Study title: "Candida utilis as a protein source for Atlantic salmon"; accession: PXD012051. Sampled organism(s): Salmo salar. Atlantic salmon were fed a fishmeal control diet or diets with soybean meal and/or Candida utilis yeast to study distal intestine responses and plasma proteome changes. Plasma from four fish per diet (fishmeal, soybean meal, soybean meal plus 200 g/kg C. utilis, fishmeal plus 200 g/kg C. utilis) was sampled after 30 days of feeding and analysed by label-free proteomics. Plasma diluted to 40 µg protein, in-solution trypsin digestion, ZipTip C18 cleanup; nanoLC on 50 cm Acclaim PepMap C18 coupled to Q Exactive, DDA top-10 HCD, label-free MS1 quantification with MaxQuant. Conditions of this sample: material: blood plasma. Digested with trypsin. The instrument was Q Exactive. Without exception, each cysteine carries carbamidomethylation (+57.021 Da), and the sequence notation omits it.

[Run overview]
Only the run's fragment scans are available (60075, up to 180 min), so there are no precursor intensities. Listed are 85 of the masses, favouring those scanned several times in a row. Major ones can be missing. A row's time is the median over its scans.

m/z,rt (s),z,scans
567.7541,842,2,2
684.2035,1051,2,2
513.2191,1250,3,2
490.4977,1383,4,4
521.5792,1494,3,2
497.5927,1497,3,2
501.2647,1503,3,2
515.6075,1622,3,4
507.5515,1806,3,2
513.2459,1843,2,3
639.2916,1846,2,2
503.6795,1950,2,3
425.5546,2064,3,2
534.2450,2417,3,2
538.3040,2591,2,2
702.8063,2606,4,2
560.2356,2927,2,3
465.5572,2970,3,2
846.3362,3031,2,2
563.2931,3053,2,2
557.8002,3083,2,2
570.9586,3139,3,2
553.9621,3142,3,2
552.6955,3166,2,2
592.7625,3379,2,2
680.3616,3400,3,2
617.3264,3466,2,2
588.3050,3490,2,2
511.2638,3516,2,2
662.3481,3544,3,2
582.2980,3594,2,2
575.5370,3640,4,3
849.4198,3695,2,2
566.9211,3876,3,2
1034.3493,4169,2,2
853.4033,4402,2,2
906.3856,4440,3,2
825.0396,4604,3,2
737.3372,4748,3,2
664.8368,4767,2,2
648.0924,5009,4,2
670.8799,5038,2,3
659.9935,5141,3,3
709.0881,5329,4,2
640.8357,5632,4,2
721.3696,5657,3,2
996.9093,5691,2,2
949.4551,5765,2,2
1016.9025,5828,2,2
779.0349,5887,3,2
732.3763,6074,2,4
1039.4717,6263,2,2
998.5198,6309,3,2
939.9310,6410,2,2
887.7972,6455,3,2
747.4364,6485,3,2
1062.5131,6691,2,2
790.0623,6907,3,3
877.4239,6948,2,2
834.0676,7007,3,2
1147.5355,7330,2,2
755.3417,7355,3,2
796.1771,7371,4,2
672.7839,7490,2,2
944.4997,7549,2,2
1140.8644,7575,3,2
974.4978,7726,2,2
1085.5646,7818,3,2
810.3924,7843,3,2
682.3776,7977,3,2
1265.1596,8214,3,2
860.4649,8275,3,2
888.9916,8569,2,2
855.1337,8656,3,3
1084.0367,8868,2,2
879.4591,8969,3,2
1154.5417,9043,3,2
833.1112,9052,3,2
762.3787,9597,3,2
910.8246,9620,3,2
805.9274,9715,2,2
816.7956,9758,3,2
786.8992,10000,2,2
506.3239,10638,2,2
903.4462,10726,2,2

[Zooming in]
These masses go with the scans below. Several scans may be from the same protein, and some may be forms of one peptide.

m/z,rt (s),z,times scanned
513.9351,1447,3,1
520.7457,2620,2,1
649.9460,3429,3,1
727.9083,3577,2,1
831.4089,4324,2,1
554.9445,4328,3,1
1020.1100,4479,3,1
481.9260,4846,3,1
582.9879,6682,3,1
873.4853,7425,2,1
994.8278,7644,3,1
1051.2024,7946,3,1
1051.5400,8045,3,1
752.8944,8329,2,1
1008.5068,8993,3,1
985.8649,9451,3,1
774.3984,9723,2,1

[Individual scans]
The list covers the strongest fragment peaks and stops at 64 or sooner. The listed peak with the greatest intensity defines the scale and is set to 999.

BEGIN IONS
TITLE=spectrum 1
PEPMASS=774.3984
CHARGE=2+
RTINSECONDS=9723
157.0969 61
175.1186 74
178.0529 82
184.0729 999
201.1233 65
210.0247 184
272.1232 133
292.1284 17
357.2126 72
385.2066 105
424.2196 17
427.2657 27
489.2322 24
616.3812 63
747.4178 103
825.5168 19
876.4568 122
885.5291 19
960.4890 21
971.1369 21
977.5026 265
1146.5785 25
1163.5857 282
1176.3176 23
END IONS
Peak assignments: 175.1186 y1 | 616.3812 y5 | 747.4178 y6 | 876.4568 y7 | 977.5026 y8 | 1163.5857 y9 | 157.0969 b1 | 272.1232 b2 | 385.2066 b3 | 960.4890 y8-NH3 | 357.2126 a3
Best match: [+43.0058]-LDIWTEMNTLLR
Certainty: high
Protein: Plasma protease C1 inhibitor isoform X1 (LOC106609962, A0ABM3F5N5)

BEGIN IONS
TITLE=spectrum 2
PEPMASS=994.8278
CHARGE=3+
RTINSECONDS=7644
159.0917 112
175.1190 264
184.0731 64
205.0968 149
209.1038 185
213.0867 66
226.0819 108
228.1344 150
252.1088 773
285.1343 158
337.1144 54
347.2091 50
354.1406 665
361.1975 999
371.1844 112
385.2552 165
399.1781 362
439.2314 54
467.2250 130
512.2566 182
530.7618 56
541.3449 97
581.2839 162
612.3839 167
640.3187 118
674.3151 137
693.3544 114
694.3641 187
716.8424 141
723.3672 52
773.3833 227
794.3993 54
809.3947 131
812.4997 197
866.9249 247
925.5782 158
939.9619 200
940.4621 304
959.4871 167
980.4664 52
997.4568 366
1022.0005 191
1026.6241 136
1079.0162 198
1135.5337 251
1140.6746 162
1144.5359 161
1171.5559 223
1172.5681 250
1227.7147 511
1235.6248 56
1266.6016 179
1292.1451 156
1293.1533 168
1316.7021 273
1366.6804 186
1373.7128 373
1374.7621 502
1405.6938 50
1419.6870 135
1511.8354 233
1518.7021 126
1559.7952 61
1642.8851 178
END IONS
Peak assignments: 175.1190 y1 | 347.2091 y3 | 716.8424 y11++ | 773.3833 y12++ | 1419.6870 b13-NH3 | 159.0917 immonium W
Best match: RNAYSAELTISMVIWNYMKEAYATR isolated at M+1
Certainty: very low
Protein: RING-type E3 ubiquitin transferase (LOC106600992, A0A1S3R7F4), if the peptide is right

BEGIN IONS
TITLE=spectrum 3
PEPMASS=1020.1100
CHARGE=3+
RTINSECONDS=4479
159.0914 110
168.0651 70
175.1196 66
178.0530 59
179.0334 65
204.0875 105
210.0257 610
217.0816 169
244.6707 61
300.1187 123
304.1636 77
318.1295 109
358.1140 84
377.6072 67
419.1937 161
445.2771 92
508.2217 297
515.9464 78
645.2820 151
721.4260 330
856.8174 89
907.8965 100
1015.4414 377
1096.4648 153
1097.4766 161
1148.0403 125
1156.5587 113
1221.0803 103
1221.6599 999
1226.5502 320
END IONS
Peak assignments: 508.2217 y5 | 645.2820 y6 | 1015.4414 y9 | 1226.5502 y11 | 907.8965 y16++ | 1096.4648 y19++ | 217.0816 b2 | 318.1295 b3 | 300.1187 b3-H2O | 159.0914 immonium W
Best match: TDTFWNVYVDGDQCKPNPCLHGGSCK isolated at M+3
Certainty: moderate
Other candidates: TDTFWN[+0.9840]VYVDGDQCKPNPCLHGGSCK isolated at M+2 (very low)
Protein: Vitamin K-dependent protein Z (prozb, A0A1S3MXU2)

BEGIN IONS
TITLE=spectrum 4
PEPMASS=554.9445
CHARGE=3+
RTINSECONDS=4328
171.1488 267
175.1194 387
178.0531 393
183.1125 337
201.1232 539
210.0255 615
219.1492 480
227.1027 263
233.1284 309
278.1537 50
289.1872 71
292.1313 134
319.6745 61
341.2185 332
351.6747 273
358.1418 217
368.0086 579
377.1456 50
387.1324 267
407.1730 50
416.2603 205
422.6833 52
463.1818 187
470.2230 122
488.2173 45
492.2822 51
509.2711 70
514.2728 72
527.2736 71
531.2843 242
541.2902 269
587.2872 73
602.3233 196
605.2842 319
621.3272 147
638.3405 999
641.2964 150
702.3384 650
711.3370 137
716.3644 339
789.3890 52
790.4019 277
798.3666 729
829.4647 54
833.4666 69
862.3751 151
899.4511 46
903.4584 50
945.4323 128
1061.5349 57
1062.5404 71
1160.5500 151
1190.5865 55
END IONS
Peak assignments: 175.1194 y1 | 416.2603 y3 | 531.2843 y4 | 602.3233 y5 | 716.3644 y6 | 1160.5500 y10
Best match: LQPYSDELNADLQR isolated at M+1
Certainty: very high
Protein: Apolipoprotein A-IV (LOC106569632, A0A1S3M1D4)

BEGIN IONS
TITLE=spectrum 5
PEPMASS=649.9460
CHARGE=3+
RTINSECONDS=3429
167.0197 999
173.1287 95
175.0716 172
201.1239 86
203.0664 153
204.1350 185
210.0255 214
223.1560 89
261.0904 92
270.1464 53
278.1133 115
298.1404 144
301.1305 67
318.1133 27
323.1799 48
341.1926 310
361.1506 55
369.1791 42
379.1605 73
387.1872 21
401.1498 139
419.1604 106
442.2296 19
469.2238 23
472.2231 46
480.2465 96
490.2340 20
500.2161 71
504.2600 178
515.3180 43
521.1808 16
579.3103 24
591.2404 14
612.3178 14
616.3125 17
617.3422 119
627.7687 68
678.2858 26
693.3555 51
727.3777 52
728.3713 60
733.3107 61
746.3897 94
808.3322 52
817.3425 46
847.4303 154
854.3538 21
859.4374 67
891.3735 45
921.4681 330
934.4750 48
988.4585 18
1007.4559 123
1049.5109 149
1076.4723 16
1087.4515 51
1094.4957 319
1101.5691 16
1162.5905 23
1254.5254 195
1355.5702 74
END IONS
Peak assignments: 204.1350 y2 | 341.1926 y3 | 504.2600 y4 | 617.3422 y5 | 746.3897 y6 | 847.4303 y7 | 1007.4559 y8 | 1094.4957 y9 | 1254.5254 y10 | 627.7687 y10++ | 1355.5702 y11 | 678.2858 y11++ | 203.0664 b2 | 728.3713 y6-H2O | 1076.4723 y9-H2O | 808.3322 y14-NH3++ | 298.1404 b3-H2O | 175.0716 a2 | 278.1133 int GGY | 379.1605 int GGYT
Best match: DSIGGYTCSCTELYHGK
Certainty: very high
Protein: Vitamin K-dependent protein Z (prozb, A0A1S3MXU2)

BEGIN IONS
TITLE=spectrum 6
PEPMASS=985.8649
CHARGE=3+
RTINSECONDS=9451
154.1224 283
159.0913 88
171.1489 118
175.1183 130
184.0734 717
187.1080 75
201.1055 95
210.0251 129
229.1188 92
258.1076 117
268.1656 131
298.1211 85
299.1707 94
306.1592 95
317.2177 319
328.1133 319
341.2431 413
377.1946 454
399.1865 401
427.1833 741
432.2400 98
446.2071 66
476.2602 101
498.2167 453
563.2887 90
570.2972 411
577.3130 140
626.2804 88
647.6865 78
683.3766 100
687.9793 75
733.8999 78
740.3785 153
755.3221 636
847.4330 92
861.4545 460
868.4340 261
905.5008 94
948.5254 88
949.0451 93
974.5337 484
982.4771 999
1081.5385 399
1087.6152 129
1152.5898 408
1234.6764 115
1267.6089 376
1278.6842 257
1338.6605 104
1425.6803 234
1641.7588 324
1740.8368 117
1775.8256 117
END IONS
Peak assignments: 317.2177 y3 | 432.2400 y4 | 563.2887 y5 | 861.4545 y8 | 974.5337 y9 | 1087.6152 y10 | 949.0451 y17++ | 1234.6764 y22++ | 268.1656 b3
Best match: LGPMSTELNNPLKDIDKIIGQLMDGLK isolated at M+2
Certainty: moderate
Other candidates: LGPMSTELN[+0.9840]NPLKDIDKIIGQLMDGLK isolated at M+1 (very low); LGPMSTELNN[+0.9840]PLKDIDKIIGQLMDGLK isolated at M+1 (very low)
Protein: LOW QUALITY PROTEIN: ectonucleotide pyrophosphatase/phosphodiesterase family member 2-like (LOC106597885, A0ABM3D1C0)

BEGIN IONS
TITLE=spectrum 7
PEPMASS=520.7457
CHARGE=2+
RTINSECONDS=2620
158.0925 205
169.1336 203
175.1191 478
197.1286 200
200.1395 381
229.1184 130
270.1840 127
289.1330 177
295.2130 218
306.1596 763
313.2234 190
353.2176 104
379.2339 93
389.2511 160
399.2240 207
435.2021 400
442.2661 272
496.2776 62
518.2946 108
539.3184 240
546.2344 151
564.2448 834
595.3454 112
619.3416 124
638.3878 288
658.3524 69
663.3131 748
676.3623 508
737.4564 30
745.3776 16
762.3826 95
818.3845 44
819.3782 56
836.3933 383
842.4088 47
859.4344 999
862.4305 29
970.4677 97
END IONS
Peak assignments: 175.1191 y1 | 389.2511 y3 | 518.2946 y4 | 619.3416 y5 | 676.3623 y6 | 836.3933 y7 | 158.0925 y1-NH3 | 658.3524 y6-H2O | 818.3845 y7-H2O
Best match: GFCGTELTR
Certainty: very high
Protein: Vitamin K-dependent protein Z (prozb, A0A1S3MXU2)

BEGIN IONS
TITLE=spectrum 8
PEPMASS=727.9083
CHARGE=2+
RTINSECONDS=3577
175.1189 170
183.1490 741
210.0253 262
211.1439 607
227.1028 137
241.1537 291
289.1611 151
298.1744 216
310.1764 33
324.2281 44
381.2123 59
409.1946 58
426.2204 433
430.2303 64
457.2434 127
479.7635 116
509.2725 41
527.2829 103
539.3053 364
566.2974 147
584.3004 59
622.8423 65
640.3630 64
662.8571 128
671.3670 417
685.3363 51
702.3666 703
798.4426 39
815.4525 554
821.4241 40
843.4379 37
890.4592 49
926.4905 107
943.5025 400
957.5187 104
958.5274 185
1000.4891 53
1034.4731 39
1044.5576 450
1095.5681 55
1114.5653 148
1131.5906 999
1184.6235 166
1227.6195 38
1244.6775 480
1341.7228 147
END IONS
Peak assignments: 175.1189 y1 | 289.1611 y2 | 426.2204 y3 | 539.3053 y4 | 702.3666 y5 | 815.4525 y6 | 943.5025 y7 | 1044.5576 y8 | 1131.5906 y9 | 566.2974 y9++ | 1244.6775 y10 | 622.8423 y10++ | 1341.7228 y11 | 671.3670 y11++ | 211.1439 b2 | 324.2281 b3 | 640.3630 b6 | 409.1946 y3-NH3 | 685.3363 y5-NH3 | 926.4905 y7-NH3 | 1114.5653 y9-NH3 | 662.8571 y11-NH3++ | 183.1490 a2 | 298.1744 int PLS | 430.2303 int LSTQ | 527.2829 int PLSTQ
Best match: IPLSTQLYIHNR
Certainty: very high
Protein: Vitamin K-dependent protein Z (prozb, A0A1S3MXU2)

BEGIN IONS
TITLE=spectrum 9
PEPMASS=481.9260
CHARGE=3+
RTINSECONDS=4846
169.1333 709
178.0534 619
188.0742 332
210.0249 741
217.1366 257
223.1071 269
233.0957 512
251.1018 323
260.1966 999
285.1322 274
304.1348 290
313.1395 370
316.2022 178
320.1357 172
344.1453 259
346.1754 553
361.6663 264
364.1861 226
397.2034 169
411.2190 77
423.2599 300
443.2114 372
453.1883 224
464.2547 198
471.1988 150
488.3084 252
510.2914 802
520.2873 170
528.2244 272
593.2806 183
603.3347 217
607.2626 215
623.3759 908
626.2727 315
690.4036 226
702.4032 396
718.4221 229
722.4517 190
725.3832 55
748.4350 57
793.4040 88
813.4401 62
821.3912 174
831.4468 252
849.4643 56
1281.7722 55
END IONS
Peak assignments: 260.1966 y2 | 423.2599 y3 | 510.2914 y4 | 623.3759 y5 | 471.1988 b4 | 528.2244 b5 | 313.1395 b6++ | 361.6663 b7++ | 821.3912 b8 | 453.1883 b4-H2O | 607.2626 b6-H2O | 304.1348 b6-H2O++ | 793.4040 a8 | 346.1754 int LSY-H2O | 364.1861 int LSY
Best match: GEFHGPPVLSYLK
Certainty: very high
Protein: a variant or close relative of Vitamin K-dependent protein Z (prozb, A0A1S3MXU2)
Likely co-fragmented peptide: MEVDIDIK [z=2] - 488.3084 y4 | 603.3347 y5 | 702.4032 y6 | 831.4468 y7

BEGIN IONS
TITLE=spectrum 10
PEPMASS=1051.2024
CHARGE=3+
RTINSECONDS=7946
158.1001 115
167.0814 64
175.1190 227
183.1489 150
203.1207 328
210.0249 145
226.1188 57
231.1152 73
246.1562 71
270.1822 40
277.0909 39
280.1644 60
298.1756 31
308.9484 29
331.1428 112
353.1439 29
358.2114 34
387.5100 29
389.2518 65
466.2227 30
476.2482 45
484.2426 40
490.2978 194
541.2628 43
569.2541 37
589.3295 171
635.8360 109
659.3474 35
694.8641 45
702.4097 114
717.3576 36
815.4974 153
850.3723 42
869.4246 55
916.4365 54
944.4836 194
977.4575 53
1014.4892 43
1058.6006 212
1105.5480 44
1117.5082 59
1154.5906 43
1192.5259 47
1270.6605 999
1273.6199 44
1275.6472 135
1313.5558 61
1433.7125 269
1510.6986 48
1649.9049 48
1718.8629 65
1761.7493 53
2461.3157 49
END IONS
Peak assignments: 175.1190 y1 | 246.1562 y2 | 476.2482 y4 | 589.3295 y5 | 702.4097 y6 | 815.4974 y7 | 1058.6006 y9 | 1270.6605 y11 | 635.8360 y11++ | 1433.7125 y12 | 717.3576 y12++ | 1275.6472 b12 | 694.8641 b13++ | 1718.8629 b16 | 1273.6199 b23-NH3++ | 331.1428 int LCG | 569.2541 int PDNEL
Best match: KIGLSELFDSANLCGLYPDNELLLTEAR
Certainty: high
Protein: Plasma protease C1 inhibitor isoform X1 (LOC106609962, A0ABM3F5N5)

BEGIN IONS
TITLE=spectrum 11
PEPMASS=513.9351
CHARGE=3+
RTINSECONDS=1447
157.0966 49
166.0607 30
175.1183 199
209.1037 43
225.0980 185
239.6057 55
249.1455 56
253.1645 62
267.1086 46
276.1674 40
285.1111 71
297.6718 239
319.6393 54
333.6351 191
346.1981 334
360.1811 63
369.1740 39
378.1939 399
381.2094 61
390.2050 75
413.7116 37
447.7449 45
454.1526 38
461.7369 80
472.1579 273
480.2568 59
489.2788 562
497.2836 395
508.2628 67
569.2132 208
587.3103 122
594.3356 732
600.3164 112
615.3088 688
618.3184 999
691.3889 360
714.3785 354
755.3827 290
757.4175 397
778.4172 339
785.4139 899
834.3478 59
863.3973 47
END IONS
Peak assignments: 175.1183 y1 | 276.1674 y2 | 390.2050 y3 | 489.2788 y4 | 618.3184 y5 | 755.3827 y6 | 378.1939 y6++ | 413.7116 y7++ | 615.3088 b5 | 714.3785 b6 | 785.4139 b7 | 461.7369 b8++ | 600.3164 y5-H2O | 253.1645 b2-NH3 | 587.3103 a5 | 757.4175 a7 | 508.2628 precursor-NH3+++ | 209.1037 int AH | 267.1086 int HE
Best match: IRESEVAHEVNTR
Certainty: very high
Protein: Apolipoprotein A-IV (LOC106569632, A0A1S3M1D4)

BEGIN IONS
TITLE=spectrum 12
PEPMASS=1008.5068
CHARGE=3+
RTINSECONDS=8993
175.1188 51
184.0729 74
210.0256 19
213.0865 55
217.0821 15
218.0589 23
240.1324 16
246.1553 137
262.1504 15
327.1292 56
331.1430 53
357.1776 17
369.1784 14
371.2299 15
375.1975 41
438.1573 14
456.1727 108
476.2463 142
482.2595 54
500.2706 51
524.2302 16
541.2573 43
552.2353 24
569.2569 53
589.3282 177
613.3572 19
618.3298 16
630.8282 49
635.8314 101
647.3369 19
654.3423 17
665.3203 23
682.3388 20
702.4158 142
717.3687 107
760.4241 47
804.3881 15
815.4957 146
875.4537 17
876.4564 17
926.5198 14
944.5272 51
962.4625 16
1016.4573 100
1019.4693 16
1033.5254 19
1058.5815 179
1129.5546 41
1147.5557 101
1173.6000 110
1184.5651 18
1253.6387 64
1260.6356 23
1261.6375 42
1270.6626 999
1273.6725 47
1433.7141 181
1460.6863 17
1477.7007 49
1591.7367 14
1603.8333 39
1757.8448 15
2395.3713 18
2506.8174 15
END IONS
Against scan 10, this peptide measures about 128.09 Da lighter. Recurring here: that scan's y5, y6, y7, y9, y11, y11++, y12 and y12++. Moved by the same mass: scan 10's b12 to 1147.5557 (b11 here).
Peak assignments: 175.1188 y1 | 246.1553 y2 | 375.1975 y3 | 476.2463 y4 | 589.3282 y5 | 702.4158 y6 | 815.4957 y7 | 944.5272 y8 | 1058.5815 y9 | 1173.6000 y10 | 1270.6626 y11 | 635.8314 y11++ | 1433.7141 y12 | 717.3687 y12++ | 1603.8333 y14 | 371.2299 b4 | 500.2706 b5 | 613.3572 b6 | 760.4241 b7 | 875.4537 b8 | 1033.5254 b10 | 1147.5557 b11 | 1260.6356 b12 | 1477.7007 b14 | 926.5198 y8-H2O | 1253.6387 y11-NH3 | 482.2595 b5-H2O | 1129.5546 b11-H2O | 1460.6863 b14-NH3 | 213.0865 int PD | 217.0821 int SE | 218.0589 int CG | 327.1292 int PDN | 331.1430 int LCG | 357.1776 int NEL | 456.1727 int PDNE | 569.2569 int PDNEL | 682.3388 int PDNELL | 876.4564 b8 isotope
Best match: IGLSELFDSANLCGLYPDNELLLTEAR
Certainty: very high
Protein: Plasma protease C1 inhibitor isoform X1 (LOC106609962, A0ABM3F5N5)

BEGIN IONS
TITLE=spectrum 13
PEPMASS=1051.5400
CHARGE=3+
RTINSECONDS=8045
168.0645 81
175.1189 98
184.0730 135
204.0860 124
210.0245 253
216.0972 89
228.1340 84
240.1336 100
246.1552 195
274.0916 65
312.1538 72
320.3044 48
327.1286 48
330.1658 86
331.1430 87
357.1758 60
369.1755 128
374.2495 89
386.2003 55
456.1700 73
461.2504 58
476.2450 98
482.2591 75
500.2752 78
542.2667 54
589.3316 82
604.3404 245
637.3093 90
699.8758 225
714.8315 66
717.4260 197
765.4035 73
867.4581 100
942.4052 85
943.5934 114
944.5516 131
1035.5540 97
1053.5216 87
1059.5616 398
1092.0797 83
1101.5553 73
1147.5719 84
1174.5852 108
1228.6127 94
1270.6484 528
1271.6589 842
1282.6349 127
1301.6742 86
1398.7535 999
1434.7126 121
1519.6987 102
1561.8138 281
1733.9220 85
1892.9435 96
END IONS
Against scan 10, this peptide measures about 1.01 Da heavier. Recurring here: scan 10's y1, y2, y4 and y5. Moved by the same mass: that scan's y11 to 1271.6589, y12 to 1434.7126.
Peak assignments: 175.1189 y1 | 246.1552 y2 | 476.2450 y4 | 589.3316 y5 | 944.5516 y8 | 1059.5616 y9 | 1174.5852 y10 | 1271.6589 y11 | 1434.7126 y12 | 1282.6349 b23++ | 765.4035 y13-H2O++ | 312.1538 int LSE-H2O | 330.1658 int LSE | 331.1430 int LCG | 386.2003 int SANL
Best match: KIGLSELFDSANLCGLYPDN[+0.9840]ELLLTEAR
Certainty: high
Protein: Plasma protease C1 inhibitor isoform X1 (LOC106609962, A0ABM3F5N5)

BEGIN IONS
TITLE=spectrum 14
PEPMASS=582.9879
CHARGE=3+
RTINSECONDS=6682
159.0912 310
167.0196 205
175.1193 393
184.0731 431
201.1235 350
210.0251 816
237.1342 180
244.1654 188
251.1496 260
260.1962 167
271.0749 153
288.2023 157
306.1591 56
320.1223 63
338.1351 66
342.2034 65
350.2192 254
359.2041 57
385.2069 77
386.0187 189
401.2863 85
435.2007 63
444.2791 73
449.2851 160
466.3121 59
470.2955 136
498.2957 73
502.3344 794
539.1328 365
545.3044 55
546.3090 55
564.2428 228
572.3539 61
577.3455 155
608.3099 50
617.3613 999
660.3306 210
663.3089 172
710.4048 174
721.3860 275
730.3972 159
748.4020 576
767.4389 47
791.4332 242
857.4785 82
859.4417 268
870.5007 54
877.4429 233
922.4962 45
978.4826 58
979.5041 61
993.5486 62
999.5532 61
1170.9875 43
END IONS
Peak assignments: 175.1193 y1 | 288.2023 y2 | 401.2863 y3 | 502.3344 y4 | 617.3613 y5 | 748.4020 y6 | 877.4429 y7 | 978.4826 y8 | 470.2955 b4 | 870.5007 b7 | 999.5532 b8 | 730.3972 y6-H2O | 859.4417 y7-H2O | 342.2034 int LDI | 159.0912 immonium W
Best match: IKLDIWTEMN[+0.9840]TLLR
Certainty: very high
Protein: Plasma protease C1 inhibitor isoform X1 (LOC106609962, A0ABM3F5N5)

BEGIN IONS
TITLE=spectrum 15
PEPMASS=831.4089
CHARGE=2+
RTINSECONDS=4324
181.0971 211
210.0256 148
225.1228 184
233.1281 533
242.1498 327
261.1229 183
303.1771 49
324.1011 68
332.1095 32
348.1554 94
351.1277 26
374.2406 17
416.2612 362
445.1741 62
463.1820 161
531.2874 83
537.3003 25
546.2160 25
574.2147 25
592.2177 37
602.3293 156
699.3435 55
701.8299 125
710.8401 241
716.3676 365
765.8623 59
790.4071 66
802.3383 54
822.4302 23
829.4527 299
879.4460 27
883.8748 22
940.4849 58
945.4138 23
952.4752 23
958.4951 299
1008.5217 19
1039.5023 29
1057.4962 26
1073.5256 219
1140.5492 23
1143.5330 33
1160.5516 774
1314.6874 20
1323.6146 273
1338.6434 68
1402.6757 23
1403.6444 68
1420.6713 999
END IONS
Peak assignments: 303.1771 y2 | 416.2612 y3 | 531.2874 y4 | 602.3293 y5 | 716.3676 y6 | 829.4527 y7 | 958.4951 y8 | 1073.5256 y9 | 1160.5516 y10 | 1323.6146 y11 | 1420.6713 y12 | 710.8401 y12++ | 242.1498 b2 | 699.3435 y6-NH3 | 940.4849 y8-H2O | 1143.5330 y10-NH3 | 1403.6444 y12-NH3 | 701.8299 y12-H2O++ | 765.8623 y13-H2O++ | 225.1228 b2-NH3 | 233.1281 int PY-CO | 261.1229 int PY | 332.1095 int SDE | 348.1554 int PYS | 463.1820 int PYSD
Best match: LQPYSDELNADLQR
Certainty: very high
Protein: Apolipoprotein A-IV (LOC106569632, A0A1S3M1D4)

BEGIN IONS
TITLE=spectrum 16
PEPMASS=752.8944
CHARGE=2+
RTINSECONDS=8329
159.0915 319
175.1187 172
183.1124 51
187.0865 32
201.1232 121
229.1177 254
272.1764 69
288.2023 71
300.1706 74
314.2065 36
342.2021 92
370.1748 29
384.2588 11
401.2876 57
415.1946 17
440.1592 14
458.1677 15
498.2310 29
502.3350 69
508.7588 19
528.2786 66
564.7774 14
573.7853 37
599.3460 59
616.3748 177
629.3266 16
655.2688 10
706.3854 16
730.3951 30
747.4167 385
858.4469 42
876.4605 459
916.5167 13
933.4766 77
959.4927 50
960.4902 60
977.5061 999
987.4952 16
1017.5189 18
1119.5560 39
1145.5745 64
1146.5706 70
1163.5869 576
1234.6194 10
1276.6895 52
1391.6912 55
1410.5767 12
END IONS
Against scan 1, the neutral mass is about 43.01 Da lighter. Shared peaks include scan 1's y1, y5, y6, y7, y8 and y9. Shifted by that mass: scan 1's b2 to 229.1177, b3 to 342.2021.
Peak assignments: 175.1187 y1 | 288.2023 y2 | 401.2876 y3 | 502.3350 y4 | 616.3748 y5 | 747.4167 y6 | 876.4605 y7 | 977.5061 y8 | 1163.5869 y9 | 1391.6912 y11 | 229.1177 b2 | 342.2021 b3 | 528.2786 b4 | 629.3266 b5 | 384.2588 y3-NH3 | 599.3460 y5-NH3 | 730.3951 y6-NH3 | 858.4469 y7-H2O | 959.4927 y8-H2O | 960.4902 y8-NH3 | 1145.5745 y9-H2O | 1146.5706 y9-NH3 | 573.7853 y9-NH3++ | 201.1232 a2 | 314.2065 a3 | 272.1764 int IW-CO | 300.1706 int IW | 415.1946 int DIW | 159.0915 immonium W
Best match: LDIWTEMNTLLR
Certainty: very high
Protein: Plasma protease C1 inhibitor isoform X1 (LOC106609962, A0ABM3F5N5)

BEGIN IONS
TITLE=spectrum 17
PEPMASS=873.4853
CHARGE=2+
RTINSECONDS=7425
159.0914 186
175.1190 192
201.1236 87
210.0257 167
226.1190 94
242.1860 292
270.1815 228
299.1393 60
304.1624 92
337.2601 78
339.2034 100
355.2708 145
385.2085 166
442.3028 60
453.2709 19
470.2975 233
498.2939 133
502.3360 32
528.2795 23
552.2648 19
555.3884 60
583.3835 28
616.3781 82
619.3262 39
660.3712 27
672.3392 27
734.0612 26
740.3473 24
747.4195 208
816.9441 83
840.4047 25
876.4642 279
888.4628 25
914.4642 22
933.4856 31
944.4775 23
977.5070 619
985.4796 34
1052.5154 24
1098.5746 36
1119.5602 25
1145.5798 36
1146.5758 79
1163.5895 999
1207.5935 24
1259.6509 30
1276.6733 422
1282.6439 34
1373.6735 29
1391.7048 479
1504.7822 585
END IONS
Against scan 14, the neutral mass is about 0.99 Da lighter. The peaks in common include scan 14's b4, y1 and y4. Moved by the same mass: scan 14's y5 to 616.3781, y6 to 747.4195, y7 to 876.4642, y8 to 977.5070.
Peak assignments: 175.1190 y1 | 502.3360 y4 | 616.3781 y5 | 747.4195 y6 | 876.4642 y7 | 977.5070 y8 | 1163.5895 y9 | 1276.6733 y10 | 1391.7048 y11 | 1504.7822 y12 | 816.9441 y13++ | 242.1860 b2 | 355.2708 b3 | 470.2975 b4 | 583.3835 b5 | 1145.5798 y9-H2O | 1259.6509 y10-NH3 | 337.2601 b3-H2O | 453.2709 b4-NH3 | 442.3028 a4 | 555.3884 a5 | 528.2795 int LDIW | 159.0914 immonium W
Best match: IKLDIWTEMNTLLR
Certainty: very high
Protein: Plasma protease C1 inhibitor isoform X1 (LOC106609962, A0ABM3F5N5)

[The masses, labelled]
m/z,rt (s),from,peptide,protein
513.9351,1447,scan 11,IRESEVAHEVNTR,Apolipoprotein A-IV (A0A1S3M1D4)
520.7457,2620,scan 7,GFCGTELTR,prozb
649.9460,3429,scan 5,DSIGGYTCSCTELYHGK,prozb
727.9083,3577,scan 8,IPLSTQLYIHNR,prozb
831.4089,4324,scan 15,LQPYSDELNADLQR,Apolipoprotein A-IV (A0A1S3M1D4)
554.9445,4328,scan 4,LQPYSDELNADLQR isolated at M+1,Apolipoprotein A-IV (A0A1S3M1D4)
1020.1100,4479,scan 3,TDTFWNVYVDGDQCKPNPCLHGGSCK isolated at M+3 (uncertain),prozb
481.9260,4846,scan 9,GEFHGPPVLSYLK,a variant or close relative of prozb
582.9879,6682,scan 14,IKLDIWTEMN[+0.9840]TLLR,Plasma protease C1 inhibitor isoform X1 (A0ABM3F5N5)
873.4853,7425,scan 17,IKLDIWTEMNTLLR,Plasma protease C1 inhibitor isoform X1 (A0ABM3F5N5)
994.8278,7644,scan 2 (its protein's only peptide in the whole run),RNAYSAELTISMVIWNYMKEAYATR isolated at M+1 (only a guess),"RING-type E3 ubiquitin transferase (A0A1S3R7F4), if the peptide is right (rests on one peptide)"
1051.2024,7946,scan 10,KIGLSELFDSANLCGLYPDNELLLTEAR,Plasma protease C1 inhibitor isoform X1 (A0ABM3F5N5)
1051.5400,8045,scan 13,KIGLSELFDSANLCGLYPDN[+0.9840]ELLLTEAR,Plasma protease C1 inhibitor isoform X1 (A0ABM3F5N5)
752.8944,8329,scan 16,LDIWTEMNTLLR,Plasma protease C1 inhibitor isoform X1 (A0ABM3F5N5)
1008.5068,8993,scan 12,IGLSELFDSANLCGLYPDNELLLTEAR,Plasma protease C1 inhibitor isoform X1 (A0ABM3F5N5)
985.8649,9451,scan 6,LGPMSTELNNPLKDIDKIIGQLMDGLK isolated at M+2 (uncertain),LOW QUALITY PROTEIN: ectonucleotide pyrophosphatase/phosphodiesterase family member 2-like (A0ABM3D1C0)
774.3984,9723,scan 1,[+43.0058]-LDIWTEMNTLLR,Plasma protease C1 inhibitor isoform X1 (A0ABM3F5N5)

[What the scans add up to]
- Scans 1, 10, 12, 13, 14, 16 and 17: 4 peptides of Plasma protease C1 inhibitor isoform X1 (LOC106609962, A0ABM3F5N5). These scans cover residues 515-556 of its 612 residues.
- Scans 3, 5, 7, 8 and 9: 5 peptides of Vitamin K-dependent protein Z (prozb, A0A1S3MXU2) or of its close relatives.
- Scans 4, 11 and 15: 2 peptides of Apolipoprotein A-IV (LOC106569632, A0A1S3M1D4). These scans cover residues 54-66 and 118-131 of its 255 residues.